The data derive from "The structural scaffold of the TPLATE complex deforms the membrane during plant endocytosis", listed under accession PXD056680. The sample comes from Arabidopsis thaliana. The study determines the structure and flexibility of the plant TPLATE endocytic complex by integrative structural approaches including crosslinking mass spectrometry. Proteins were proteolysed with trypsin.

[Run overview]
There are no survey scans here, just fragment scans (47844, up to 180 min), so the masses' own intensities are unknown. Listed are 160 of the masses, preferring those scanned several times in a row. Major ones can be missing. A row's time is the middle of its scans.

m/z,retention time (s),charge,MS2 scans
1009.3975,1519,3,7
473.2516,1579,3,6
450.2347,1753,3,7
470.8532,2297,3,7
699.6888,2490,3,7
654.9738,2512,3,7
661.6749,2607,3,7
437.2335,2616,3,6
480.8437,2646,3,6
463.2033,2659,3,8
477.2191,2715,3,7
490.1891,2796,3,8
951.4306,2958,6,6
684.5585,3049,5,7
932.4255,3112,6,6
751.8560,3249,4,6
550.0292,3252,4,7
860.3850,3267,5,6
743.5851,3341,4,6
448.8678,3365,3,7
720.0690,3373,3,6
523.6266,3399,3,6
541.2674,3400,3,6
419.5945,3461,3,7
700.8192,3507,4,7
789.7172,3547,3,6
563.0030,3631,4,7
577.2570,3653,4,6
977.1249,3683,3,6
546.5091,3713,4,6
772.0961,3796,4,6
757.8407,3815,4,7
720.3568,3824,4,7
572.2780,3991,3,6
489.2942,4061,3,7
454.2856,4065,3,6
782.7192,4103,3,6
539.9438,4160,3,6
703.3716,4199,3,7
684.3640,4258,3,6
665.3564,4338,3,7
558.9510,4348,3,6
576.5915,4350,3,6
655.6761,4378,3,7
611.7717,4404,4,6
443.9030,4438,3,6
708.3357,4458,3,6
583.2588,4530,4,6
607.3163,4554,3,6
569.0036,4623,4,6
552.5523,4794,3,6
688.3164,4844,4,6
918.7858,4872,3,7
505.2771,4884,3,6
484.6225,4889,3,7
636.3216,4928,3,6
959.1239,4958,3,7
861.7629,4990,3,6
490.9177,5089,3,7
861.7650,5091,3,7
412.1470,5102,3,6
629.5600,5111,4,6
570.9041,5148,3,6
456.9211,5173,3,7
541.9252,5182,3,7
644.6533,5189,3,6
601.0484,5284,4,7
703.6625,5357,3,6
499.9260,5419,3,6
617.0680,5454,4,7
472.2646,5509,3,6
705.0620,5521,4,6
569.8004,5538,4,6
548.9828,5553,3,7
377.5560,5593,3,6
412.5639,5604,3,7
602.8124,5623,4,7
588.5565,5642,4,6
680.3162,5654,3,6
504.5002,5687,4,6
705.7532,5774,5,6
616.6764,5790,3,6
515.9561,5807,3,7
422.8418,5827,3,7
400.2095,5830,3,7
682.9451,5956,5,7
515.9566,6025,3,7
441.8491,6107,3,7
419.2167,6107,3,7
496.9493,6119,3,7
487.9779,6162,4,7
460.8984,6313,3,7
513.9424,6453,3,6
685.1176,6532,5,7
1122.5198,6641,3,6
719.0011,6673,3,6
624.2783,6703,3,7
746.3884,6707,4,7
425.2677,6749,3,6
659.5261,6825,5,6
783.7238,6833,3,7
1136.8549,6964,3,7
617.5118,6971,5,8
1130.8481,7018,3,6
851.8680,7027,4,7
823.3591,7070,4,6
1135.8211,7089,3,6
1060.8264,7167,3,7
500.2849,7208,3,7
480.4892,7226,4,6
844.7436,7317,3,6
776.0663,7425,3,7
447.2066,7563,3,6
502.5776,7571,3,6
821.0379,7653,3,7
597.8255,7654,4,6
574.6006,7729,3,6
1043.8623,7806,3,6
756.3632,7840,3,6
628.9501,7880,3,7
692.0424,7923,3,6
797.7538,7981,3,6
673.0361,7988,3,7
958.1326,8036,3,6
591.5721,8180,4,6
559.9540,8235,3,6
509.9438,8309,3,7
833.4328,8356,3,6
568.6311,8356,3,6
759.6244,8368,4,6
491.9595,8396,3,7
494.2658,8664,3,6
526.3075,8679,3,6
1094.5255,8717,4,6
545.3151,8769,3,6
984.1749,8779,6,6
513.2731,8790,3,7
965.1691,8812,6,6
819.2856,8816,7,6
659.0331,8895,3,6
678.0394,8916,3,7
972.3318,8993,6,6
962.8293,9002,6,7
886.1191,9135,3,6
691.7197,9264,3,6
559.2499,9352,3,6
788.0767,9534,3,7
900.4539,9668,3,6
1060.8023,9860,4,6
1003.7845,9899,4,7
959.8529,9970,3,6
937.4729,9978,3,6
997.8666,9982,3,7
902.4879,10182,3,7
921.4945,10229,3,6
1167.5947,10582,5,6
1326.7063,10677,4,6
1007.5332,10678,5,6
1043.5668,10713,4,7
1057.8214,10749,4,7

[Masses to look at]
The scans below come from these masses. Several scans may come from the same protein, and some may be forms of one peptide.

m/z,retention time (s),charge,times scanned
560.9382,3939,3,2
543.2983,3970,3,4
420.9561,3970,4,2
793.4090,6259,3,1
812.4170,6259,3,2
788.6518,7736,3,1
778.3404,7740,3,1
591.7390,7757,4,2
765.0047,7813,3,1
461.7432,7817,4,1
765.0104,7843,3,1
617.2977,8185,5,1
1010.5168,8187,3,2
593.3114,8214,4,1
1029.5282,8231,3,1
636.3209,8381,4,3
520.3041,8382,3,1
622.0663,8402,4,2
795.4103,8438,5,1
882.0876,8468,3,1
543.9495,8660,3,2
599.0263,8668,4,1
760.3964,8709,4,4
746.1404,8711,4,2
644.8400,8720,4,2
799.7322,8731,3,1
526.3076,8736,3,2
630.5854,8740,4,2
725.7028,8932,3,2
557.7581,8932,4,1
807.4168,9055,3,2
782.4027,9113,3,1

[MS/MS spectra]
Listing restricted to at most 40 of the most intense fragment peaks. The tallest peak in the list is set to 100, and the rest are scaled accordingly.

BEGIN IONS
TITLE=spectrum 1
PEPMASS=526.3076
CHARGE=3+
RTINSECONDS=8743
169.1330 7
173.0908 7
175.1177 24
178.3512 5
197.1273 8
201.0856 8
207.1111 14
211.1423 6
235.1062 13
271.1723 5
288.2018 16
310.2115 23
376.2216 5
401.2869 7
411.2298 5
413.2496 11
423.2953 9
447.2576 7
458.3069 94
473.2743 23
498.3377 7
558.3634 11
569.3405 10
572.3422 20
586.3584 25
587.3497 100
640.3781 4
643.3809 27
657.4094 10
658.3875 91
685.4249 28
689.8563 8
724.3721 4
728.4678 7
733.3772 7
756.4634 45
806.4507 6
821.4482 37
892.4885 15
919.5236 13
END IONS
Best candidate: LPVLYVAYAEGLIR [99%]
Source protein: Transducin/WD40 repeat-like superfamily protein (AN1_LOCUS15418, A0A654FHP1)
Annotated peaks: int. PV-CO 169.1330, int. AE-CO 173.0908, y1 175.1177, int. PV 197.1273, int. AE 201.0856, int. AY-CO 207.1111, b2 211.1423, int. AY 235.1062, y2-NH3 271.1723, y2 288.2018, b3 310.2115, int. VLY 376.2216, y3 401.2869, y7^2 411.2298, b4 423.2953, int. LYVA 447.2576, y4 458.3069, int. PVLY 473.2743, a5 558.3634, y5-H2O 569.3405, int. PVLYV 572.3422, b5 586.3584, y5 587.3497, y6-H2O 640.3781, int. PVLYVA 643.3809, y6 658.3875, b6 685.4249, a7 728.4678, b7 756.4634, y7 821.4482, y8 892.4885, b8 919.5236

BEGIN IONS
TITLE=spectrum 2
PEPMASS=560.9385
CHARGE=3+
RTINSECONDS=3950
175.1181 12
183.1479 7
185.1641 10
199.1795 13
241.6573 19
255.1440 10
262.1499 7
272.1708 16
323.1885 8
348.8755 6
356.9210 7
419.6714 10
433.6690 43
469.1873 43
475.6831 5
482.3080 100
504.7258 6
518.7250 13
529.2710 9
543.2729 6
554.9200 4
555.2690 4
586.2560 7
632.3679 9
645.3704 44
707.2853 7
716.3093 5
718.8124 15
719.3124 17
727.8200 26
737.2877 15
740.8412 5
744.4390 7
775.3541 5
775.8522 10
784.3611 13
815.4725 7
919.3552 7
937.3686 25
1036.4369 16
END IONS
Best candidate: ILSQQGGEAVYPLPR and an iron(III) ion in place of three protons (+52.911 Da), position not fixed by the fragments [90%]
Source protein: Transducin/WD40 repeat-like superfamily protein (AN1_LOCUS15418, A0A654FHP1)
Annotated peaks: y1 175.1181, a2 199.1795, y4^2 241.6573, y2-NH3 255.1440, y2 272.1708, y5^2 323.1885, y4 482.3080, y9-H2O^2 518.7250, y5 645.3704, y13-H2O^2 718.8124, y13-H2O^2 M+1 719.3124, y13^2 727.8200, y6 744.4390, y14-H2O^2 775.3541, y14-NH3^2 775.8522, y14^2 784.3611, y7 815.4725, b9-H2O 919.3552, b9 937.3686, b10 1036.4369

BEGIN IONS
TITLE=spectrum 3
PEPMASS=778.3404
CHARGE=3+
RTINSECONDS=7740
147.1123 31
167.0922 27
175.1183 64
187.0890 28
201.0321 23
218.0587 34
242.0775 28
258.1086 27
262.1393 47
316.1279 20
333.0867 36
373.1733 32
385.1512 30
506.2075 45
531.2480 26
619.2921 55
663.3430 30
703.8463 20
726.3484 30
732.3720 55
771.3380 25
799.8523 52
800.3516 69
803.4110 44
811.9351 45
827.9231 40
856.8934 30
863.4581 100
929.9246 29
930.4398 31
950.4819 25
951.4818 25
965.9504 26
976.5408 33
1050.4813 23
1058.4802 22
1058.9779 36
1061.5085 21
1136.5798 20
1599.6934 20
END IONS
Best candidate: GC[Carbamidomethyl]DAAFIGPNDDQFAILDEDK with a sodium ion in place of a proton (+21.982 Da) (unlocalised) [90%]
Source protein: Transducin/WD40 repeat-like superfamily protein (AN1_LOCUS15418, A0A654FHP1)
Annotated peaks: y1 147.1123, y3-H2O^2 187.0890, b2 218.0587, int. DAA 258.1086, y2 262.1393, b3 333.0867, y3-H2O 373.1733, y4 506.2075, y5 619.2921, y6 732.3720, y13^2 771.3380, y14^2 799.8523, y14^2 M+1 800.3516, y7 803.4110, y16^2 929.9246, y8 950.4819, y8 M+1 951.4818, y19^2 1058.4802, y19^2 M+1 1058.9779, y9-NH3 1061.5085

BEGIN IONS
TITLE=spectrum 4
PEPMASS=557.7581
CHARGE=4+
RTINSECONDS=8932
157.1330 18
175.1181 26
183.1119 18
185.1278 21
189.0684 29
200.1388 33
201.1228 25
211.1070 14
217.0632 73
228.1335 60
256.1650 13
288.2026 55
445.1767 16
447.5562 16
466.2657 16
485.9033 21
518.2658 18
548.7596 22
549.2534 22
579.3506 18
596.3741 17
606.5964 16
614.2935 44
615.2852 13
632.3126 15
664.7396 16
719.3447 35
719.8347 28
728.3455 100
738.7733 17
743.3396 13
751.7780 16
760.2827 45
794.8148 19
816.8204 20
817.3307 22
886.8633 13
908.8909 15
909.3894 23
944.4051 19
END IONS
Best candidate: LNLAALIFANMAGNENTQNR and an iron(III) ion in place of three protons (+52.911 Da), position not fixed by the fragments [40%]; alternatively something unlisted [60%]
Source protein: Transducin/WD40 repeat-like superfamily protein (AN1_LOCUS15418, A0A654FHP1), if the peptide is right
Annotated peaks: y1 175.1181, a2 200.1388, b2-NH3 211.1070, b2 228.1335, int. LAA 256.1650, b5-NH3 466.2657, y4 518.2658, b6-NH3 579.3506, b6 596.3741, y5-H2O 614.2935, y5-NH3 615.2852, y5 632.3126, prec^3 743.3396, y13^2 760.2827, y14^2 816.8204, y17^2 944.4051

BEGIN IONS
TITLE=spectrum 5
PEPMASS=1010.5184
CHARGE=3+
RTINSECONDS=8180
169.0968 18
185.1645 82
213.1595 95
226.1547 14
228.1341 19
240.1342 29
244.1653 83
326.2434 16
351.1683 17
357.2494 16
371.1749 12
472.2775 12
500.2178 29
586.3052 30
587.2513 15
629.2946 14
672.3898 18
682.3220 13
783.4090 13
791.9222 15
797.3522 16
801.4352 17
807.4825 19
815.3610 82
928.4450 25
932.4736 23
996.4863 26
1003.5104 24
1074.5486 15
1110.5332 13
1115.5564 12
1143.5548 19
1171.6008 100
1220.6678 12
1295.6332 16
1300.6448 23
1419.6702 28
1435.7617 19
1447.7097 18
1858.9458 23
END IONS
Best candidate: VIINPNRPSTQTNFFEPAAMESIDIPK [99%]
Source protein: Transducin/WD40 repeat-like superfamily protein (AN1_LOCUS15418, A0A654FHP1)
Annotated peaks: int. PA 169.0968, a2 185.1645, b2 213.1595, y2-H2O 226.1547, int. IN 228.1341, int. PAA 240.1342, y2 244.1653, b3 326.2434, y3 357.2494, int. PAAM 371.1749, y4 472.2775, int. PAAME 500.2178, y11^2 586.3052, int. PAAMES 587.2513, y6 672.3898, b14-NH3^2 783.4090, b14^2 791.9222, y7 801.4352, b7 807.4825, y8 932.4736, y9 1003.5104, y10 1074.5486, y11 1171.6008, b11 1220.6678, y23^2 1295.6332, y12 1300.6448, b13 1435.7617, y13 1447.7097, b16 1858.9458

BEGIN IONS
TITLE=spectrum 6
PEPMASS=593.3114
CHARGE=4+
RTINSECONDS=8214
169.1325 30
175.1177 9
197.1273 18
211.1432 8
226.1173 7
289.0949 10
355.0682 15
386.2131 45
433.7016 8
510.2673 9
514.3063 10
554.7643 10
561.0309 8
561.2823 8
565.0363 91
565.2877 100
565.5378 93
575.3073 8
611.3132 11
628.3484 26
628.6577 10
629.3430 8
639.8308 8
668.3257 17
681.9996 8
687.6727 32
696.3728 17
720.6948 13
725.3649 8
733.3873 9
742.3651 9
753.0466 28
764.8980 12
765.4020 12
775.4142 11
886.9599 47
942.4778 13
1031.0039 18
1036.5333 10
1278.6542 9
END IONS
Best candidate: IPVC[Carbamidomethyl]QPFHLELNFFNKPNR [99%]
Source protein: Transducin/WD40 repeat-like superfamily protein (AN1_LOCUS15418, A0A654FHP1)
Annotated peaks: int. PV-CO 169.1325, y1 175.1177, int. PV 197.1273, b2 211.1432, int. QP 226.1173, int. C[Carbamidomethyl]Q 289.0949, y3 386.2131, y12^3 510.2673, y4 514.3063, y18^4 565.0363, y18^4 M+1 565.2877, y18^4 M+2 565.5378, y9^2 575.3073, y5 628.3484, y10^2 639.8308, y16^3 687.6727, y11^2 696.3728, y17^3 720.6948, y18^3 753.0466, y12^2 764.8980, y12^2 M+1 765.4020, y6 775.4142, y14^2 886.9599, y15-NH3^2 942.4778, y16^2 1031.0039, y8 1036.5333, y10 1278.6542

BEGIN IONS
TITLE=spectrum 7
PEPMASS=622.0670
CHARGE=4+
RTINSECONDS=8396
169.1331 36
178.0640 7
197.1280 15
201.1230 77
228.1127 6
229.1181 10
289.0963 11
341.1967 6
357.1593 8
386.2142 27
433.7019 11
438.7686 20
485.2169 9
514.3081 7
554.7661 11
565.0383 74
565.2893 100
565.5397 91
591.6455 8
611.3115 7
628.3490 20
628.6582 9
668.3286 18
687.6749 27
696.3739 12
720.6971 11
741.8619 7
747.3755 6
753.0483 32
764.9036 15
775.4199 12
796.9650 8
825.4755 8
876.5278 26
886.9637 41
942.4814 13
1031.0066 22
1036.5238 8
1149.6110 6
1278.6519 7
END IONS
Relative to scan 6, the neutral mass is about 115.02 Da heavier. Recurring here: scan 6's y11^2, y12^2, y14^2, y16^2, y16^3, y17^3, y18^3 and y18^4.
Best candidate: DIPVC[Carbamidomethyl]QPFHLELNFFNKPNR [99%]
Source protein: Transducin/WD40 repeat-like superfamily protein (AN1_LOCUS15418, A0A654FHP1)
Annotated peaks: int. PV-CO 169.1331, int. PV 197.1280, a2 201.1230, b2 229.1181, int. C[Carbamidomethyl]Q 289.0963, int. PVC[Carbamidomethyl] 357.1593, y3 386.2142, int. PVC[Carbamidomethyl]Q 485.2169, y4 514.3081, y18^4 565.0383, y18^4 M+1 565.2893, y18^4 M+2 565.5397, y14^3 591.6455, y5 628.3490, y16^3 687.6749, y11^2 696.3739, y17^3 720.6971, y18^3 753.0483, y12^2 764.9036, y6 775.4199, y14^2 886.9637, y15-NH3^2 942.4814, y16^2 1031.0066, y8 1036.5238, y9 1149.6110, y10 1278.6519

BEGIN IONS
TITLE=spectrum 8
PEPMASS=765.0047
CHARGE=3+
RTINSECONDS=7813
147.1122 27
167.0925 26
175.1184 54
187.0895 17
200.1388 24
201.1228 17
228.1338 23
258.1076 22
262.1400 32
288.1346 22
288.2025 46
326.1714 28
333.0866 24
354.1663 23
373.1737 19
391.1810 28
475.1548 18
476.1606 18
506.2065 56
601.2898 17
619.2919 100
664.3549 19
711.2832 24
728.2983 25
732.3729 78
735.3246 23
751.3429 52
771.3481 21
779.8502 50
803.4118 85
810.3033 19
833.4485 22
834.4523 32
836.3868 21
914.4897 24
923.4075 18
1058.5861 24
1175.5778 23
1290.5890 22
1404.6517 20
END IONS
Best candidate: GC[Carbamidomethyl]DAAFIGPNDD[Dehydrated]QFAILDEDK [45%]; alternatively GC[Carbamidomethyl]DAAFIGPND[Dehydrated]DQFAILDEDK [45%]; alternatively something unlisted [10%]
The peaks do not settle the modification site.
Source protein: Transducin/WD40 repeat-like superfamily protein (AN1_LOCUS15418, A0A654FHP1)
Annotated peaks under the best match: y1 147.1122, y3-H2O^2 187.0895, int. DAA 258.1076, y2 262.1400, b3 333.0866, y3-H2O 373.1737, y3 391.1810, b5 475.1548, y4 506.2065, y5-H2O 601.2898, y5 619.2919, y6 732.3729, b7 735.3246, y13^2 751.3429, y14-NH3^2 771.3481, y14^2 779.8502, y7 803.4118, y15^2 836.3868, y10 1175.5778, y11 1290.5890, y12 1404.6517

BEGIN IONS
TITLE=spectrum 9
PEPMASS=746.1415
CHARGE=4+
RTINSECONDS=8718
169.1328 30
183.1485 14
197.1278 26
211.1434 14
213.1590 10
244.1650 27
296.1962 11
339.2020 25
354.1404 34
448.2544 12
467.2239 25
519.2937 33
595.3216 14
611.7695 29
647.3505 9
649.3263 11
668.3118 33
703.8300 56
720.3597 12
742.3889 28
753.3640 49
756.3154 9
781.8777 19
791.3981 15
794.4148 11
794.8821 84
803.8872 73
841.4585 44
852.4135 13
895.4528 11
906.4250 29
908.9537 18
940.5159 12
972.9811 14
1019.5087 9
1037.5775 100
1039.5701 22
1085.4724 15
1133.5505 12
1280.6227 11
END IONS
Best candidate: SEHISSDTEVHLAVTPLQPVVFFGFPK [99%]
Source protein: Transducin/WD40 repeat-like superfamily protein (AN1_LOCUS15418, A0A654FHP1)
Annotated peaks: int. PV-CO 169.1328, int. PL-CO 183.1485, int. PV 197.1278, int. PL 211.1434, y2 244.1650, int. PVV 296.1962, int. PLQ 339.2020, b3 354.1404, y4 448.2544, b4 467.2239, y9^2 519.2937, y5 595.3216, b11^2 611.7695, int. PVVFFG 647.3505, b12^2 668.3118, b13^2 703.8300, y6 742.3889, b14^2 753.3640, b7 756.3154, b15-H2O^2 794.8821, b15^2 803.8872, y7 841.4585, b16^2 852.4135, b17^2 908.9537, b18^2 972.9811, y9 1037.5775, b10 1085.4724

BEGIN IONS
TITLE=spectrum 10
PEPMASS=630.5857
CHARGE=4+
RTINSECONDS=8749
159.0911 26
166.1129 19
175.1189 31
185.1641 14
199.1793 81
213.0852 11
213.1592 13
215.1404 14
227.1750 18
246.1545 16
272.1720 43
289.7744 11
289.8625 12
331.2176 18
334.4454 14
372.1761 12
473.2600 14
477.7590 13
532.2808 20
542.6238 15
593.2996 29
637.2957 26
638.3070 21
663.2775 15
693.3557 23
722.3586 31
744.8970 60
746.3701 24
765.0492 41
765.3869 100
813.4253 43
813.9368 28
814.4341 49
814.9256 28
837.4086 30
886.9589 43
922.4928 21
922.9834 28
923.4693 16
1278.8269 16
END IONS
Best candidate: LIGASSFAFHPTLEWIFVGDRR [90%]
Source protein: Transducin/WD40 repeat-like superfamily protein (AN1_LOCUS15418, A0A654FHP1)
Annotated peaks: immonium W 159.0911, y2^2 166.1129, y1 175.1189, a2 199.1793, b2 227.1750, y2 331.2176, y13^3 542.6238, y17^3 693.3557, y18^3 722.3586, y12^2 744.8970, y20^3 765.0492, y20^3 M+1 765.3869, y13^2 813.4253, y14^2 886.9589, y15^2 922.4928

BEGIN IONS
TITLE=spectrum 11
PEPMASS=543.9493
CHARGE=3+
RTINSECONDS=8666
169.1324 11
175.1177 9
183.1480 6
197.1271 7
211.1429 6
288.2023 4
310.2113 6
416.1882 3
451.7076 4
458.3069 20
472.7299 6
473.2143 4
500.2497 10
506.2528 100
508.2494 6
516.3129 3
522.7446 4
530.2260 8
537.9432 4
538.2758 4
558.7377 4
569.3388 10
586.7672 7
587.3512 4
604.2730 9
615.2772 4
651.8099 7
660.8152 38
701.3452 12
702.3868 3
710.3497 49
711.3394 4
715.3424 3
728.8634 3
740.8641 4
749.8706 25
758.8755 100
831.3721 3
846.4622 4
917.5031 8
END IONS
Compared with scan 1, this peptide measures about 52.93 Da heavier. The peaks in common include scan 1's b2, b3, y1, y2 and y4.
Best candidate: LPVLYVAYAEGLIR and an iron(III) ion in place of three protons (+52.911 Da), position not fixed by the fragments [90%]
Source protein: Transducin/WD40 repeat-like superfamily protein (AN1_LOCUS15418, A0A654FHP1)
Annotated peaks: int. PV-CO 169.1324, y1 175.1177, a2 183.1480, int. PV 197.1271, b2 211.1429, y2 288.2023, b3 310.2113, y4 458.3069, y13^3 506.2528, y9^2 522.7446, prec-H2O^3 537.9432, prec-NH3^3 538.2758, y10^2 604.2730, y11-H2O^2 651.8099, y11^2 660.8152, y12-H2O^2 701.3452, y12^2 710.3497, y13-H2O^2 749.8706, y13^2 758.8755

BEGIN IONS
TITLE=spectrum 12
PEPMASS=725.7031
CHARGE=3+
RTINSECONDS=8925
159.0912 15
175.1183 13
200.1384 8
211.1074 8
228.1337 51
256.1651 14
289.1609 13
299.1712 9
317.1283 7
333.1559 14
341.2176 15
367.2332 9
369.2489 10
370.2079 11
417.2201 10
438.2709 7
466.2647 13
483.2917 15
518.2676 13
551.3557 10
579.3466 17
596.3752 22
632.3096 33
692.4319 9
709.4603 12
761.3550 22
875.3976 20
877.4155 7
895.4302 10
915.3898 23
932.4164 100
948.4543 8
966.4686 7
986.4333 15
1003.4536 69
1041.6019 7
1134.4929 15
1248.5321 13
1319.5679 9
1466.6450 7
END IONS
Best candidate: LNLAALIFANMAGNENTQNR [99%]
Source protein: Transducin/WD40 repeat-like superfamily protein (AN1_LOCUS15418, A0A654FHP1)
Annotated peaks: y1 175.1183, a2 200.1384, b2-NH3 211.1074, b2 228.1337, int. LAA 256.1651, y2 289.1609, int. NLA 299.1712, int. ANM 317.1283, int. FAN 333.1559, b3 341.2176, int. LAAL 369.2489, int. NLAA 370.2079, y3 417.2201, b5-NH3 466.2647, b5 483.2917, y4 518.2676, b6-NH3 579.3466, b6 596.3752, y5 632.3096, b7-NH3 692.4319, b7 709.4603, y6 761.3550, y7 875.3976, y8-NH3 915.3898, y8 932.4164, y9-NH3 986.4333, y9 1003.4536, b10 1041.6019, y10 1134.4929, y11 1248.5321, y12 1319.5679, y13 1466.6450

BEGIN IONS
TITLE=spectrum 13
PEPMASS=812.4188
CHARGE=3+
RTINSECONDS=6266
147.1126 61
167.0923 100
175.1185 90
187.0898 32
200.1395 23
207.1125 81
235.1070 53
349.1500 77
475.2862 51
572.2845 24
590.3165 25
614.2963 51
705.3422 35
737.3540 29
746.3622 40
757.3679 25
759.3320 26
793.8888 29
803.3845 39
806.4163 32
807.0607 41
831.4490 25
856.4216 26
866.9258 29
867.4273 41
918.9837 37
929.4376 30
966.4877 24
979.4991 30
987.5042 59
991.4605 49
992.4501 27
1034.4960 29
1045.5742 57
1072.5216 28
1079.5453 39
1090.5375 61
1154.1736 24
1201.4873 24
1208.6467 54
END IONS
Best candidate: AYNIH[Carbamidomethyl]TYAVHYTLQLDNTIK [65%]; alternatively something unlisted [35%]
Source protein: Transducin/WD40 repeat-like superfamily protein (AN1_LOCUS15418, A0A654FHP1), if the peptide is right
Annotated peaks: y1 147.1126, a2 207.1125, b2 235.1070, b3 349.1500, y4 475.2862, int. IH[Carbamidomethyl]TY 572.2845, y5 590.3165, b10^2 614.2963, b12-H2O^2 737.3540, b6 757.3679, b13-H2O^2 793.8888, prec-H2O^3 806.4163, y7 831.4490, b14^2 866.9258, b14^2 M+1 867.4273, y16^2 987.5042, b8 991.4605, y9 1045.5742, b9-H2O 1072.5216, b9 1090.5375, y10 1208.6467

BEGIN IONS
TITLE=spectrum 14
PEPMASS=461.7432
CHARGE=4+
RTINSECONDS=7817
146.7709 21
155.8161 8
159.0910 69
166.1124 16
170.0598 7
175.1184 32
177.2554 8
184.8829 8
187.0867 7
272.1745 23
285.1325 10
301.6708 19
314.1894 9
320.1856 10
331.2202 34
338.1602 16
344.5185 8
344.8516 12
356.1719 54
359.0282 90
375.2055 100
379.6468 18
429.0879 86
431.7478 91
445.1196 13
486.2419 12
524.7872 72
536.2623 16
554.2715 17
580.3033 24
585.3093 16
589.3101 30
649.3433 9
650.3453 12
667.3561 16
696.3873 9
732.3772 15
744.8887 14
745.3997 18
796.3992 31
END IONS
Against scan 10, this peptide measures about 675.37 Da lighter. Recurring here: scan 10's y1, y2 and y2^2.
Best candidate: AFHPTLEWIFVGDRR [99%]
Source protein: Transducin/WD40 repeat-like superfamily protein (AN1_LOCUS15418, A0A654FHP1)
Annotated peaks: immonium W 159.0910, y2^2 166.1124, y1 175.1184, int. FH 285.1325, y5^2 301.6708, y2-NH3 314.1894, y2 331.2202, b3-H2O 338.1602, b3 356.1719, y6^2 375.2055, y7^2 431.7478, y4-NH3 486.2419, y8^2 524.7872, b5-H2O 536.2623, b5 554.2715, y9-H2O^2 580.3033, y5-NH3 585.3093, y9^2 589.3101, b6-H2O 649.3433, b6 667.3561, y6-NH3 732.3772, b7 796.3992

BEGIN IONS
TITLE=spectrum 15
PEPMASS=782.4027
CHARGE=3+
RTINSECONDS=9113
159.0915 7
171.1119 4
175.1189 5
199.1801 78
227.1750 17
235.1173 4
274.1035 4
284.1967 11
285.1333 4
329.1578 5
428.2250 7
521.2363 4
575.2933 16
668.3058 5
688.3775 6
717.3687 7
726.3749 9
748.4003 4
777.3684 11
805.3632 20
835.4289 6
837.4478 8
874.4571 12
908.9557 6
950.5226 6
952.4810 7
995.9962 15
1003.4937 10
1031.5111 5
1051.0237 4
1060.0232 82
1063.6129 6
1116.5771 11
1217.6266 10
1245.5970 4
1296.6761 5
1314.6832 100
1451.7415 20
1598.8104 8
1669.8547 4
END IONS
Compared with scan 10, the neutral mass is about 174.13 Da lighter. The peaks in common include scan 10's b2 and y1. Moved by the same mass, divided by the ion's charge: that scan's y13^2 to 726.3749 (y12^2 here), y15^2 to 835.4289 (y14^2 here).
Best candidate: LIGASSFAFHPTLEWIFVGD[Dehydrated]R [85%]; alternatively something unlisted [15%]
Source protein: Transducin/WD40 repeat-like superfamily protein (AN1_LOCUS15418, A0A654FHP1)
Annotated peaks: immonium W 159.0915, int. IG 171.1119, y1 175.1189, a2 199.1801, b2 227.1750, int. HP 235.1173, b3 284.1967, int. FH 285.1333, y3 329.1578, y4 428.2250, y5 575.2933, y6 688.3775, y12-H2O^2 717.3687, y12^2 726.3749, y14^2 835.4289, y7 874.4571, y15^2 908.9557, y16^2 952.4810, y17^2 995.9962, y8 1003.4937, y19-H2O^2 1051.0237, y19^2 1060.0232, y9 1116.5771, y10 1217.6266, y11-H2O 1296.6761, y11 1314.6832, y12 1451.7415, y13 1598.8104, y14 1669.8547

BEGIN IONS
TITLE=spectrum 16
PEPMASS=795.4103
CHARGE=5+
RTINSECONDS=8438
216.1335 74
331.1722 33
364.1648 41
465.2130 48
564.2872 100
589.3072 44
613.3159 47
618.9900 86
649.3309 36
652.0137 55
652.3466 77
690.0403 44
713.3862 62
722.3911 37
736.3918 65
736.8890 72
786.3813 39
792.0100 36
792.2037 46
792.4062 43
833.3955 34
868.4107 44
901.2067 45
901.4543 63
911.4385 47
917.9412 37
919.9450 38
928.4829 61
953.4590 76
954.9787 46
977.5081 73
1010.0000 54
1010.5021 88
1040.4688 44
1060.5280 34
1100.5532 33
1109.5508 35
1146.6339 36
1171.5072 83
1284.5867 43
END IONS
Best candidate: GVSKPLQPHTAAFHPSQAVIAVAVGSHIMEFDALTGC[Carbamidomethyl]K with an M+1 precursor [75%]; alternatively GVSKPLQPHTAAFHPSQ[Deamidated]AVIAVAVGSHIMEFDALTGC[Carbamidomethyl]K [5%]; alternatively GVSKPLQ[Deamidated]PHTAAFHPSQAVIAVAVGSHIMEFDALTGC[Carbamidomethyl]K [5%]
Source protein: Transducin/WD40 repeat-like superfamily protein (AN1_LOCUS15418, A0A654FHP1)
Annotated peaks under the best match: a3 216.1335, y3 364.1648, y4 465.2130, b18^3 618.9900, y6 649.3309, b19^3 652.0137, b19^3 M+1 652.3466, b21^3 713.3862, b14^2 736.3918, b14^2 M+1 736.8890, y16^2 868.4107, y17^2 917.9412, y18^2 953.4590, b19^2 977.5081, y19^2 1010.0000, y19^2 M+1 1010.5021, y9 1040.4688, y10 1171.5072, y11 1284.5867

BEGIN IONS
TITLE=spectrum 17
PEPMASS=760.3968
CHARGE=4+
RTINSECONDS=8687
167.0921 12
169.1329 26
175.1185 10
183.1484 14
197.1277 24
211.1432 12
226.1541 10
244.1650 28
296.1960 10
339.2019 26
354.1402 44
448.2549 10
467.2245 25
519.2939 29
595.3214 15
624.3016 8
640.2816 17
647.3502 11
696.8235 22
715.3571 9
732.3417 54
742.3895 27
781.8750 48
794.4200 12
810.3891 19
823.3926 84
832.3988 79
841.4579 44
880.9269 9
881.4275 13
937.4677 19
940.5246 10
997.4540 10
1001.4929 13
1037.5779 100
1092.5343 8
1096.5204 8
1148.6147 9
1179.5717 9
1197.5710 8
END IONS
Against scan 9, the neutral mass is about 57.02 Da heavier. Shared peaks include that scan's b4, y2, y4, y5, y6, y7, y9 and y9^2. Shifted by that mass, divided by the ion's charge: that scan's b11^2 to 640.2816, b12^2 to 696.8235, b13^2 to 732.3417, b14^2 to 781.8750, b15^2 to 832.3988.
Best candidate: SEHISSDTEVH[Carbamidomethyl]LAVTPLQPVVFFGFPK [50%]; alternatively SEHISSDTE[Carbamidomethyl]VHLAVTPLQPVVFFGFPK [15%]; alternatively SEHISSD[Carbamidomethyl]TEVHLAVTPLQPVVFFGFPK [5%]; alternatively something unlisted [30%]
The peaks do not settle the modification site.
Source protein: Transducin/WD40 repeat-like superfamily protein (AN1_LOCUS15418, A0A654FHP1), if the peptide is right
Annotated peaks under the best match: int. PV-CO 169.1329, int. PL-CO 183.1484, int. PV 197.1277, int. PL 211.1432, y2-H2O 226.1541, y2 244.1650, int. PVV 296.1960, int. PLQ 339.2019, b3 354.1402, y4 448.2549, b4 467.2245, y9^2 519.2939, y5 595.3214, b11^2 640.2816, int. PVVFFG 647.3502, b12^2 696.8235, b13^2 732.3417, y6 742.3895, b14^2 781.8750, b15-H2O^2 823.3926, b15^2 832.3988, y7 841.4579, b16^2 880.9269, b16^2 M+1 881.4275, b17^2 937.4677, y8 940.5246, b18^2 1001.4929, y9 1037.5779, y10-NH3 1148.6147

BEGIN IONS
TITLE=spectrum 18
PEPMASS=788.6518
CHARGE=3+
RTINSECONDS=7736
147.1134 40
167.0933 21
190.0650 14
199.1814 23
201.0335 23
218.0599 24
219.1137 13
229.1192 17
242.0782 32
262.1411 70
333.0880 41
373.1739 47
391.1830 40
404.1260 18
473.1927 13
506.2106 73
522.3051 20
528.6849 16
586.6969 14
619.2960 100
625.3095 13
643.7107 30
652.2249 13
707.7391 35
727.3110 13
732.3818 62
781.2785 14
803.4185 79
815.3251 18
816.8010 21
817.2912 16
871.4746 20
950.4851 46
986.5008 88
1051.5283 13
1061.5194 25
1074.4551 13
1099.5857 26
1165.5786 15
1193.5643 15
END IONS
Relative to scan 3, this peptide measures about 30.93 Da heavier. Shared peaks include that scan's b3, y1, y2, y4, y5, y6, y7 and y8. Shifted by that mass, divided by the ion's charge: that scan's y14^2 to 815.3251.
Best candidate: GC[Carbamidomethyl]DAAFIGPNDDQFAILDEDK, carrying an iron(III) ion in place of three protons (+52.911 Da) at an undetermined site [90%]
Source protein: Transducin/WD40 repeat-like superfamily protein (AN1_LOCUS15418, A0A654FHP1)
Annotated peaks: y1 147.1134, a2 190.0650, b2 218.0599, int. AF 219.1137, int. LD 229.1192, y2 262.1411, b3 333.0880, y3-H2O 373.1739, y3 391.1830, b4 404.1260, int. LDED 473.1927, y4 506.2106, y5 619.2960, y6 732.3818, y7 803.4185, y14^2 815.3251, y8 950.4851, y9-NH3 1061.5194, y10 1193.5643

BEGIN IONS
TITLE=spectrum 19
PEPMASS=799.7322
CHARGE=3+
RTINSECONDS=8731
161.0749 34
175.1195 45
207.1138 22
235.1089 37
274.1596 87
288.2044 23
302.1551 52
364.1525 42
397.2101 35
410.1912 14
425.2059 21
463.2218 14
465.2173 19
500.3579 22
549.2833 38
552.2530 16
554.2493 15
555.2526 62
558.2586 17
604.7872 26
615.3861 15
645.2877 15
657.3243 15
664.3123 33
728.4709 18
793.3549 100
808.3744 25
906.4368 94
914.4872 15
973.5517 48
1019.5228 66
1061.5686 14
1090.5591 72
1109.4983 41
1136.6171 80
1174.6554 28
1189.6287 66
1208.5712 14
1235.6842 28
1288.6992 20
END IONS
Best candidate: M[Carbamidomethyl]LYSPTSSNAVVAILEDC[Carbamidomethyl]TIR [40%]; alternatively [Carbamidomethyl]-MLYSPTSSNAVVAILEDC[Carbamidomethyl]TIR [25%]; alternatively something unlisted [35%]
The peaks do not settle the modification site.
Source protein: Transducin/WD40 repeat-like superfamily protein (AN1_LOCUS15418, A0A654FHP1), if the peptide is right
Annotated peaks under the best match: a1 161.0749, y1 175.1195, a2 274.1596, y2 288.2044, b2 302.1551, b3 465.2173, y4 549.2833, b4 552.2530, int. PTSSNA 558.2586, y5 664.3123, y6 793.3549, y7 906.4368, y8 1019.5228, y9 1090.5591, b10 1109.4983, y10 1189.6287, b11 1208.5712, y11 1288.6992

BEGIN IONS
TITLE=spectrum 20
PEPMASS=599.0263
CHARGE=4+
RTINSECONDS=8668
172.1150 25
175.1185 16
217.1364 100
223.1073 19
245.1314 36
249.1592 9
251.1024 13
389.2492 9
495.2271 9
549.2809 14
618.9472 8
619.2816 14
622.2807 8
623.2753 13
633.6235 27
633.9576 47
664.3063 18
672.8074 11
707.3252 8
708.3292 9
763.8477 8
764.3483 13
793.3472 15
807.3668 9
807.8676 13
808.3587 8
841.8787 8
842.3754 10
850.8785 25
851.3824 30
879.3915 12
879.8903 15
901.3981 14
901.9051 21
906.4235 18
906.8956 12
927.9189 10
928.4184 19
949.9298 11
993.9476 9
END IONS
Best candidate: no confident match

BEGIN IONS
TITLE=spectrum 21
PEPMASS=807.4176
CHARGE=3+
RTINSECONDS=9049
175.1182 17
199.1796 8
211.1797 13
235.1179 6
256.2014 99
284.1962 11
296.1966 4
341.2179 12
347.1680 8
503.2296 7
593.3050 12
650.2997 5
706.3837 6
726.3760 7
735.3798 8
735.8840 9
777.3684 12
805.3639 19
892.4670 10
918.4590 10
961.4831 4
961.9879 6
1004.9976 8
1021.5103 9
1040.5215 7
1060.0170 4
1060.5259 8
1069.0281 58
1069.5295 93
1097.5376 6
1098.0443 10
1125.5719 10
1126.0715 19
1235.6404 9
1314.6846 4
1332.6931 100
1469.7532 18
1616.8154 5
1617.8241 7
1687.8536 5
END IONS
Best candidate: [Carbamidomethyl]-LIGASSFAFHPTLEWIFVGDR [85%]; alternatively something unlisted [15%]
Source protein: Transducin/WD40 repeat-like superfamily protein (AN1_LOCUS15418, A0A654FHP1)
Annotated peaks: y1 175.1182, int. HP 235.1179, a2 256.2014, b2 284.1962, b3 341.2179, y3 347.1680, y5 593.3050, y6 706.3837, y12-H2O^2 726.3760, y12^2 735.3798, y12^2 M+1 735.8840, y7 892.4670, y16^2 961.4831, y16^2 M+1 961.9879, y17^2 1004.9976, y8 1021.5103, y18^2 1040.5215, y19-H2O^2 1060.0170, y19-H2O^2 M+1 1060.5259, y19^2 1069.0281, y19^2 M+1 1069.5295, y20^2 1125.5719, y20^2 M+1 1126.0715, y10 1235.6404, y11-H2O 1314.6846, y11 1332.6931, y12 1469.7532, y13 1616.8154, y13 M+1 1617.8241, y14 1687.8536

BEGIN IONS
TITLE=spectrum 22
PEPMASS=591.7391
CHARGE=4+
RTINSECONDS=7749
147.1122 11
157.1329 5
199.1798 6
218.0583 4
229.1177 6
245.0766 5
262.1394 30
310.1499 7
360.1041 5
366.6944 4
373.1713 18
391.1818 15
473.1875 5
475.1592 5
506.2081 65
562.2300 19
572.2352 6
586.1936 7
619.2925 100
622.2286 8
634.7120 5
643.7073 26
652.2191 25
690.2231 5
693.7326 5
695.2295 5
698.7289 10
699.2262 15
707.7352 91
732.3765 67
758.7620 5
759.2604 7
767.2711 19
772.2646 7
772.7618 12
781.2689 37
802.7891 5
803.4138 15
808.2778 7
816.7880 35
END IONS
Same neutral mass as scan 18, at another charge and at about the same time. Shared peaks include scan 18's b2, y1, y2, y3, y4, y5, y6 and y7.
Best candidate: GC[Carbamidomethyl]DAAFIGPNDDQFAILDEDK with an iron(III) ion in place of three protons (+52.911 Da) (unlocalised) [90%]
Source protein: Transducin/WD40 repeat-like superfamily protein (AN1_LOCUS15418, A0A654FHP1)
Annotated peaks: y1 147.1122, b2 218.0583, int. LD 229.1177, int. DE 245.0766, y2 262.1394, y5^2 310.1499, int. DED 360.1041, y6^2 366.6944, y3-H2O 373.1713, y3 391.1818, int. LDED 473.1875, b5 475.1592, y4 506.2081, y5 619.2925, b6 622.2286, y6 732.3765, y7 803.4138

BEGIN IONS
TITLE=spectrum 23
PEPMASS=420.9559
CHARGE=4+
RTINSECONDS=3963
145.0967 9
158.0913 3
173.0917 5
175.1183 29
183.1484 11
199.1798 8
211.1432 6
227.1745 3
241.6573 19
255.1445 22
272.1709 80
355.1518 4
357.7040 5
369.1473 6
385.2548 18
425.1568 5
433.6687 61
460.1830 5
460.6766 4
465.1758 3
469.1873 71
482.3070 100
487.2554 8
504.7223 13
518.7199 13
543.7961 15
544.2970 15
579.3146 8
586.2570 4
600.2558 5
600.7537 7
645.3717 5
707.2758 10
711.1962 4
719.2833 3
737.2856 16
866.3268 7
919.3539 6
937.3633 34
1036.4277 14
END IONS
Same neutral mass as scan 2, at another charge and at about the same time. Recurring here: that scan's b9, b10, y1, y2, y4, y4^2 and y5.
Best candidate: ILSQQGGEAVYPLPR with an iron(III) ion in place of three protons (+52.911 Da) (unlocalised) [90%]
Source protein: Transducin/WD40 repeat-like superfamily protein (AN1_LOCUS15418, A0A654FHP1)
Annotated peaks: y1-NH3 158.0913, y1 175.1183, int. PL-CO 183.1484, a2 199.1798, int. PL 211.1432, b2 227.1745, y4^2 241.6573, y2-NH3 255.1445, y2 272.1709, y3 385.2548, y4 482.3070, y9-H2O^2 518.7199, y5 645.3717, b8 866.3268, b9-H2O 919.3539, b9 937.3633, b10 1036.4277

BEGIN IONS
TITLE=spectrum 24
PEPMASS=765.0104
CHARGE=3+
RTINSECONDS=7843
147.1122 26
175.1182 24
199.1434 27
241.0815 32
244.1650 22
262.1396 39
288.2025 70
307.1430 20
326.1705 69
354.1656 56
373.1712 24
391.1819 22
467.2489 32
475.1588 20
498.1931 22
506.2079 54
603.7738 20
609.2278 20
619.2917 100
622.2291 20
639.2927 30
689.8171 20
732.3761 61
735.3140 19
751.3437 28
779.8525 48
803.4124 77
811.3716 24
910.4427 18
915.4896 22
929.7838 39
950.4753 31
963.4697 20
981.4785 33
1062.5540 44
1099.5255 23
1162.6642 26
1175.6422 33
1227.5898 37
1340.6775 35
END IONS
Best candidate: GC[Carbamidomethyl]DAAFIGPND[Dehydrated]DQFAILDEDK [45%]; alternatively GC[Carbamidomethyl]DAAFIGPNDD[Dehydrated]QFAILDEDK [45%]; alternatively something unlisted [10%]
The peaks do not settle the modification site.
Source protein: Transducin/WD40 repeat-like superfamily protein (AN1_LOCUS15418, A0A654FHP1)
Annotated peaks under the best match: y1 147.1122, y2 262.1396, y3-H2O 373.1712, y3 391.1819, b5 475.1588, y4 506.2079, y5 619.2917, b6 622.2291, y6 732.3761, b7 735.3140, y13^2 751.3437, y14^2 779.8525, y7 803.4124, y8 950.4753

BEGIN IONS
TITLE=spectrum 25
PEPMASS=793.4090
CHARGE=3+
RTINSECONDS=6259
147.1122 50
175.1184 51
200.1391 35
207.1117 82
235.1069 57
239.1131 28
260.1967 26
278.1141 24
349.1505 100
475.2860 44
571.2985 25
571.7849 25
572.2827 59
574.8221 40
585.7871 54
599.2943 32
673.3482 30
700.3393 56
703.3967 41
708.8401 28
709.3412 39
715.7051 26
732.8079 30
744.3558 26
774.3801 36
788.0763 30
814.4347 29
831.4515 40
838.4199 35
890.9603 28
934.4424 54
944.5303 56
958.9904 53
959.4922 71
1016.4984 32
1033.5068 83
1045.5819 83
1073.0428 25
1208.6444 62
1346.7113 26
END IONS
Best candidate: AYNIHTYAVHYTLQLDNTIK [99%]
Source protein: Transducin/WD40 repeat-like superfamily protein (AN1_LOCUS15418, A0A654FHP1)
Annotated peaks: y1 147.1122, a2 207.1117, b2 235.1069, int. HT 239.1131, y2 260.1967, int. YN 278.1141, b3 349.1505, y4 475.2860, a5 571.2985, b10^2 585.7871, b5 599.2943, y11^2 673.3482, b6 700.3393, y6 703.3967, b12-H2O^2 708.8401, b12-NH3^2 709.3412, b13^2 774.3801, y7-NH3 814.4347, y7 831.4515, b14^2 838.4199, b8 934.4424, y8 944.5303, y16^2 958.9904, y16^2 M+1 959.4922, b9-NH3 1016.4984, b9 1033.5068, y9 1045.5819, y10 1208.6444

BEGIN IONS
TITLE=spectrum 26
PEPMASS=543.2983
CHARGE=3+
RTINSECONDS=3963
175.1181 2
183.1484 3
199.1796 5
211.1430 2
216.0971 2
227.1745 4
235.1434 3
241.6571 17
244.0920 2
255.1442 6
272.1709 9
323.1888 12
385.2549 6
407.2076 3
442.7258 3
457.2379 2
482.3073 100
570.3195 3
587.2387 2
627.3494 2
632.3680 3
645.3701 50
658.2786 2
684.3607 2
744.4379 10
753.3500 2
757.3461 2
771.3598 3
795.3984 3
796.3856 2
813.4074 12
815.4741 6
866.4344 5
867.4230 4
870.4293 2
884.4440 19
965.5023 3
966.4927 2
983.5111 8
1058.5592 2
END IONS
Against scan 2, the neutral mass is about 52.92 Da lighter. Recurring here: scan 2's y1, y2, y4, y4^2, y5, y5^2, y6 and y7. Shifted by that mass: that scan's b9 to 884.4440, b10 to 983.5111.
Best candidate: ILSQQGGEAVYPLPR [99%]
Source protein: Transducin/WD40 repeat-like superfamily protein (AN1_LOCUS15418, A0A654FHP1)
Annotated peaks: y1 175.1181, int. PL-CO 183.1484, a2 199.1796, int. PL 211.1430, int. SQ 216.0971, b2 227.1745, y4^2 241.6571, int. GGE 244.0920, y2-NH3 255.1442, y2 272.1709, y5^2 323.1888, y3 385.2549, int. LSQQ 457.2379, y4 482.3073, b5 570.3195, b6 627.3494, y5 645.3701, b7 684.3607, y6 744.4379, b8-H2O 795.3984, b8-NH3 796.3856, b8 813.4074, y7 815.4741, b9-H2O 866.4344, b9-NH3 867.4230, b9 884.4440, b10-H2O 965.5023, b10-NH3 966.4927, b10 983.5111, y10 1058.5592

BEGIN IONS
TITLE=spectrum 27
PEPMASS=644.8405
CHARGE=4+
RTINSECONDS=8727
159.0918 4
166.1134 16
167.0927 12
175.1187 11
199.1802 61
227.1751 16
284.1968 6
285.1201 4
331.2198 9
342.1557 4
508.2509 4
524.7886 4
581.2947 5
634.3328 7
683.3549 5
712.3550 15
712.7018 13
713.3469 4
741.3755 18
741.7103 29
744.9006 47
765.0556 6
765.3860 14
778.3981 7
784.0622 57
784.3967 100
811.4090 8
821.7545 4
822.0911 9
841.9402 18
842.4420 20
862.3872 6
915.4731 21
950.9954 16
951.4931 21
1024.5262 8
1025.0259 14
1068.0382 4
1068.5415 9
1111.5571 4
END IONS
Against scan 10, the neutral mass is about 57.02 Da heavier. The peaks in common include scan 10's b2, y1, y2, y2^2 and y12^2. Moved by the same mass, divided by the ion's charge: scan 10's y13^2 to 841.9402, y14^2 to 915.4731, y15^2 to 950.9954, y18^3 to 741.3755, y20^3 to 784.0622.
Best candidate: LIGASSFAFH[Carbamidomethyl]PTLEWIFVGDRR [75%]; alternatively something unlisted [25%]
Source protein: Transducin/WD40 repeat-like superfamily protein (AN1_LOCUS15418, A0A654FHP1), if the peptide is right
Annotated peaks: immonium W 159.0918, y2^2 166.1134, y1 175.1187, a2 199.1802, b2 227.1751, b3 284.1968, y2 331.2198, int. FH[Carbamidomethyl] 342.1557, y8^2 524.7886, y15^3 634.3328, y16^3 683.3549, y18^3 741.3755, y18^3 M+1 741.7103, y12^2 744.9006, y19^3 765.0556, y19^3 M+1 765.3860, y20^3 784.0622, y20^3 M+1 784.3967, y21^3 821.7545, y21^3 M+1 822.0911, y13^2 841.9402, y13^2 M+1 842.4420, y14^2 915.4731, y15^2 950.9954, y15^2 M+1 951.4931, y16^2 1024.5262, y16^2 M+1 1025.0259, y17^2 1068.0382, y17^2 M+1 1068.5415, y18^2 1111.5571

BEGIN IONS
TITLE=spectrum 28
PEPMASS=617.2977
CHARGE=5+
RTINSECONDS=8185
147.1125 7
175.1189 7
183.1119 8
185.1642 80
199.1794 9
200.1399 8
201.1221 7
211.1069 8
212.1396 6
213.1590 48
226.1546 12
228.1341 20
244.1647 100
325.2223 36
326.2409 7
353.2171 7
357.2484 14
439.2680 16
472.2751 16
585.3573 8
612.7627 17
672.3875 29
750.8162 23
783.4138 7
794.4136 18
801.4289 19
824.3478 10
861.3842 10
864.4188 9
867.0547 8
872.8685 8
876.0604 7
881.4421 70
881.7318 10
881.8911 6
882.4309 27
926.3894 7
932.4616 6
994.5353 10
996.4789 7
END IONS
Against scan 5, the neutral mass is about 52.92 Da heavier. Shared peaks include scan 5's b2, b3, y2, y3, y4, y6, y7 and y8.
Best candidate: VIINPNRPSTQTNFFEPAAMESIDIPK with an iron(III) ion in place of three protons (+52.911 Da); the site is not settled [90%]
Source protein: Transducin/WD40 repeat-like superfamily protein (AN1_LOCUS15418, A0A654FHP1)
Annotated peaks: y1 147.1125, int. SI-H2O 183.1119, a2 185.1642, int. IN-CO 200.1399, int. SI 201.1221, b2 213.1590, y2-H2O 226.1546, int. IN 228.1341, y2 244.1647, b3 326.2409, y3 357.2484, y4 472.2751, y5 585.3573, y6 672.3875, y13^2 750.8162, y7-H2O 783.4138, y7 801.4289, y14^2 824.3478, y15-NH3^2 872.8685, y23^3 881.7318, y8 932.4616

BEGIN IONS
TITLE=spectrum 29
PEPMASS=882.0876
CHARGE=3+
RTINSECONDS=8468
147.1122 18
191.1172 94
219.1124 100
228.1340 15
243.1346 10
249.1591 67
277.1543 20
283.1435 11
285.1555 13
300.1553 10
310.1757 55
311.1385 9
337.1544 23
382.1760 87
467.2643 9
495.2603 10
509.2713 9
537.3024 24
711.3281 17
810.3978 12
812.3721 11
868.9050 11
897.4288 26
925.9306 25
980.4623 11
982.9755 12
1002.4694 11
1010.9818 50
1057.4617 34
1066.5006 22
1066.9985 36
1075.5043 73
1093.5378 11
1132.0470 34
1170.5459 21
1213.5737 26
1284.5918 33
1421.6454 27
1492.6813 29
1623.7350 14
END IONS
Best candidate: AFYIEGLNLMAHNLC[Carbamidomethyl]SGTDNIYK [99%]
Source protein: Transducin/WD40 repeat-like superfamily protein (AN1_LOCUS15418, A0A654FHP1)
Annotated peaks: y1 147.1122, a2 191.1172, b2 219.1124, int. LN 228.1340, int. IE 243.1346, int. YI-CO 249.1591, int. YI 277.1543, int. FY-CO 283.1435, int. GLN 285.1555, int. IEG 300.1553, y2 310.1757, int. FY 311.1385, b3 382.1760, a4 467.2643, b4 495.2603, y4 537.3024, y12^2 711.3281, y7 810.3978, y14^2 812.3721, y15^2 868.9050, y8 897.4288, y16^2 925.9306, y18-NH3^2 1002.4694, y18^2 1010.9818, y9 1057.4617, y19-H2O^2 1066.5006, y19-NH3^2 1066.9985, y19^2 1075.5043, y20^2 1132.0470, y10 1170.5459, y21^2 1213.5737, y11 1284.5918, y12 1421.6454, y13 1492.6813, y14 1623.7350

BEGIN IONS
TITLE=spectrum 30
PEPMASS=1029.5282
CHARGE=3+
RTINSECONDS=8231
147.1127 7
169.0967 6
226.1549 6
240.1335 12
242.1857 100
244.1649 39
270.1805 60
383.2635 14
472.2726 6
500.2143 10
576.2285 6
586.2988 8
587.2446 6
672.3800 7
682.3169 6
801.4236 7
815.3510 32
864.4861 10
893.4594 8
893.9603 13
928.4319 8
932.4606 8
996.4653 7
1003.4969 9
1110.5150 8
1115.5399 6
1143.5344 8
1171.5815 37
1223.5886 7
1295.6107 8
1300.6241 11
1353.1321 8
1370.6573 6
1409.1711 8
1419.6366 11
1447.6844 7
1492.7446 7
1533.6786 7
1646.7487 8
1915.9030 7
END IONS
Best candidate: [Carbamidomethyl]-VIINPNRPSTQTNFFEPAAMESIDIPK [40%]; alternatively something unlisted [60%]
Source protein: Transducin/WD40 repeat-like superfamily protein (AN1_LOCUS15418, A0A654FHP1), if the peptide is right
Annotated peaks: y1 147.1127, a2 242.1857, y2 244.1649, b2 270.1805, b3 383.2635, y4 472.2726, y11^2 586.2988, int. PAAMES 587.2446, y6 672.3800, y7 801.4236, b7 864.4861, b15^2 893.9603, y8 932.4606, y9 1003.4969, b20^2 1143.5344, y11 1171.5815, y23^2 1295.6107, y12 1300.6241, y25^2 1409.1711, y13 1447.6844, b13 1492.7446, b16 1915.9030

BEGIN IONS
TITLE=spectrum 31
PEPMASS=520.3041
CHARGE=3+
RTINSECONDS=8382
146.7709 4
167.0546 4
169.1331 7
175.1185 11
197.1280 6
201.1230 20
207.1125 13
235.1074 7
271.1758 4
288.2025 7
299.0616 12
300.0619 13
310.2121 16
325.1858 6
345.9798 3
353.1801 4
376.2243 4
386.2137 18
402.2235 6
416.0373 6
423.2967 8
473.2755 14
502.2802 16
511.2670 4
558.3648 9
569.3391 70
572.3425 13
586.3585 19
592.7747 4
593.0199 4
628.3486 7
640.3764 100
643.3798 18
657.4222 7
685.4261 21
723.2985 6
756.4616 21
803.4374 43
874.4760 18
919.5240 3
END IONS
Relative to scan 1, the neutral mass is about 18.01 Da lighter. Recurring here: that scan's b3, b4, b5, b6, b7, b8, y1 and y2. Shifted by that mass, divided by the ion's charge: that scan's y5 to 569.3391, y6 to 640.3764, y7 to 803.4374, y7^2 to 402.2235, y8 to 874.4760.
Best candidate: LPVLYVAYAE[Dehydrated]GLIR [85%]; alternatively something unlisted [15%]
Source protein: Transducin/WD40 repeat-like superfamily protein (AN1_LOCUS15418, A0A654FHP1)
Annotated peaks: int. PV-CO 169.1331, y1 175.1185, int. PV 197.1280, int. AY-CO 207.1125, int. AY 235.1074, y2-NH3 271.1758, y2 288.2025, b3 310.2121, int. AE[Dehydrated]GL 353.1801, int. VLY 376.2243, y7^2 402.2235, b4 423.2967, int. PVLY 473.2755, a5 558.3648, y5 569.3391, int. PVLYV 572.3425, b5 586.3585, y6 640.3764, int. PVLYVA 643.3798, b6 685.4261, b7 756.4616, y7 803.4374, y8 874.4760, b8 919.5240

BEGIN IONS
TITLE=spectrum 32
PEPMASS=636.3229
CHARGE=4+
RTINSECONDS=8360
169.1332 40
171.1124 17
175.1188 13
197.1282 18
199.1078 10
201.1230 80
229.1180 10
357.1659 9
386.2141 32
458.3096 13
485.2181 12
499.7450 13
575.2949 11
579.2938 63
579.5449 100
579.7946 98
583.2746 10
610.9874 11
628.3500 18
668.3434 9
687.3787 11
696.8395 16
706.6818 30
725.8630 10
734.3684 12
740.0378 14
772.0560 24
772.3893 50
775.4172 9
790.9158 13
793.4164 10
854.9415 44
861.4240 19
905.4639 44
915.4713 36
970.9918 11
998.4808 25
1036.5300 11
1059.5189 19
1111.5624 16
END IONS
Best candidate: DIPVC[Carbamidomethyl]QPFHLE[Carbamidomethyl]LNFFNKPNR [45%]; alternatively DIPVC[Carbamidomethyl]QPFH[Carbamidomethyl]LELNFFNKPNR [30%]; alternatively something unlisted [25%]
The peaks do not settle the modification site.
Source protein: Transducin/WD40 repeat-like superfamily protein (AN1_LOCUS15418, A0A654FHP1), if the peptide is right
Annotated peaks under the best match: y1 175.1188, a2 201.1230, b2 229.1180, y3 386.2141, int. PVC[Carbamidomethyl]Q 485.2181, y18^4 579.2938, y18^4 M+1 579.5449, y18^4 M+2 579.7946, y5 628.3500, y10^2 668.3434, y16^3 706.6818, y18^3 772.0560, y18^3 M+1 772.3893, y6 775.4172, y12^2 793.4164, y7-NH3 905.4639, y14^2 915.4713, y15-NH3^2 970.9918, y8 1036.5300, y16^2 1059.5189

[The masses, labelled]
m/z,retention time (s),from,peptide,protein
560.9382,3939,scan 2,ILSQQGGEAVYPLPR with an iron(III) ion in place of three protons (+52.911 Da) (unlocalised),Transducin/WD40 repeat-like superfamily protein (A0A654FHP1)
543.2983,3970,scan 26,ILSQQGGEAVYPLPR,Transducin/WD40 repeat-like superfamily protein (A0A654FHP1)
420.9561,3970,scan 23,"ILSQQGGEAVYPLPR and an iron(III) ion in place of three protons (+52.911 Da), position not fixed by the fragments",Transducin/WD40 repeat-like superfamily protein (A0A654FHP1)
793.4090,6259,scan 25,AYNIHTYAVHYTLQLDNTIK,Transducin/WD40 repeat-like superfamily protein (A0A654FHP1)
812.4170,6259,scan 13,AYNIH[Carbamidomethyl]TYAVHYTLQLDNTIK (uncertain),"Transducin/WD40 repeat-like superfamily protein (A0A654FHP1), if the peptide is right"
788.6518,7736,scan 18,GC[Carbamidomethyl]DAAFIGPNDDQFAILDEDK with an iron(III) ion in place of three protons (+52.911 Da); the site is not settled,Transducin/WD40 repeat-like superfamily protein (A0A654FHP1)
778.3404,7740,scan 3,GC[Carbamidomethyl]DAAFIGPNDDQFAILDEDK with a sodium ion in place of a proton (+21.982 Da); the site is not settled,Transducin/WD40 repeat-like superfamily protein (A0A654FHP1)
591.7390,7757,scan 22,GC[Carbamidomethyl]DAAFIGPNDDQFAILDEDK + an iron(III) ion in place of three protons (+52.911 Da) (site open),Transducin/WD40 repeat-like superfamily protein (A0A654FHP1)
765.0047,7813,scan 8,GC[Carbamidomethyl]DAAFIGPNDD[Dehydrated]QFAILDEDK (site uncertain),Transducin/WD40 repeat-like superfamily protein (A0A654FHP1)
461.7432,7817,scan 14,AFHPTLEWIFVGDRR,Transducin/WD40 repeat-like superfamily protein (A0A654FHP1)
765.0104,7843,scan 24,GC[Carbamidomethyl]DAAFIGPND[Dehydrated]DQFAILDEDK (site uncertain),Transducin/WD40 repeat-like superfamily protein (A0A654FHP1)
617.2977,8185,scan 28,"VIINPNRPSTQTNFFEPAAMESIDIPK and an iron(III) ion in place of three protons (+52.911 Da), position not fixed by the fragments",Transducin/WD40 repeat-like superfamily protein (A0A654FHP1)
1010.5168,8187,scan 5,VIINPNRPSTQTNFFEPAAMESIDIPK,Transducin/WD40 repeat-like superfamily protein (A0A654FHP1)
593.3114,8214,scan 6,IPVC[Carbamidomethyl]QPFHLELNFFNKPNR,Transducin/WD40 repeat-like superfamily protein (A0A654FHP1)
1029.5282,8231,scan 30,[Carbamidomethyl]-VIINPNRPSTQTNFFEPAAMESIDIPK (only a guess),"Transducin/WD40 repeat-like superfamily protein (A0A654FHP1), if the peptide is right"
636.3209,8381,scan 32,DIPVC[Carbamidomethyl]QPFHLE[Carbamidomethyl]LNFFNKPNR (only a guess),"Transducin/WD40 repeat-like superfamily protein (A0A654FHP1), if the peptide is right"
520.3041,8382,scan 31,LPVLYVAYAE[Dehydrated]GLIR,Transducin/WD40 repeat-like superfamily protein (A0A654FHP1)
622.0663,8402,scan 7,DIPVC[Carbamidomethyl]QPFHLELNFFNKPNR,Transducin/WD40 repeat-like superfamily protein (A0A654FHP1)
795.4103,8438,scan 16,GVSKPLQPHTAAFHPSQAVIAVAVGSHIMEFDALTGC[Carbamidomethyl]K with an M+1 precursor (modification uncertain),Transducin/WD40 repeat-like superfamily protein (A0A654FHP1)
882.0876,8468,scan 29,AFYIEGLNLMAHNLC[Carbamidomethyl]SGTDNIYK,Transducin/WD40 repeat-like superfamily protein (A0A654FHP1)
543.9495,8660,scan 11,"LPVLYVAYAEGLIR plus an iron(III) ion in place of three protons (+52.911 Da), site not determined",Transducin/WD40 repeat-like superfamily protein (A0A654FHP1)
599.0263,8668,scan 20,unlabelled,-
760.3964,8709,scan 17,SEHISSDTEVH[Carbamidomethyl]LAVTPLQPVVFFGFPK (uncertain),"Transducin/WD40 repeat-like superfamily protein (A0A654FHP1), if the peptide is right"
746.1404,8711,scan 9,SEHISSDTEVHLAVTPLQPVVFFGFPK,Transducin/WD40 repeat-like superfamily protein (A0A654FHP1)
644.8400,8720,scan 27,LIGASSFAFH[Carbamidomethyl]PTLEWIFVGDRR (uncertain),"Transducin/WD40 repeat-like superfamily protein (A0A654FHP1), if the peptide is right"
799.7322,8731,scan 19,M[Carbamidomethyl]LYSPTSSNAVVAILEDC[Carbamidomethyl]TIR (only a guess),"Transducin/WD40 repeat-like superfamily protein (A0A654FHP1), if the peptide is right"
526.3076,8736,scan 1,LPVLYVAYAEGLIR,Transducin/WD40 repeat-like superfamily protein (A0A654FHP1)
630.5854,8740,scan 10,LIGASSFAFHPTLEWIFVGDRR,Transducin/WD40 repeat-like superfamily protein (A0A654FHP1)
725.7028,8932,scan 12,LNLAALIFANMAGNENTQNR,Transducin/WD40 repeat-like superfamily protein (A0A654FHP1)
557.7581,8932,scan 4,LNLAALIFANMAGNENTQNR + an iron(III) ion in place of three protons (+52.911 Da) (site open) (only a guess),"Transducin/WD40 repeat-like superfamily protein (A0A654FHP1), if the peptide is right"
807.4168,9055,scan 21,[Carbamidomethyl]-LIGASSFAFHPTLEWIFVGDR,Transducin/WD40 repeat-like superfamily protein (A0A654FHP1)
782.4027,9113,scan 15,LIGASSFAFHPTLEWIFVGD[Dehydrated]R,Transducin/WD40 repeat-like superfamily protein (A0A654FHP1)

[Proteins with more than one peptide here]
- Scans 1, 2, 3, 5, 6, 7, 8, 9, 10, 11, 12, 14, 15, 16, 18, 21, 22, 23, 24, 25, 26, 28, 29 and 31: 14 peptides of Transducin/WD40 repeat-like superfamily protein (AN1_LOCUS15418, A0A654FHP1). These scans cover residues 17-54, 106-132, 168-223, 277-318, 328-347, 446-465, 473-495 and 555-575 of its 1584 residues. Scans 4, 13, 17, 19, 27, 30 and 32 may belong here too.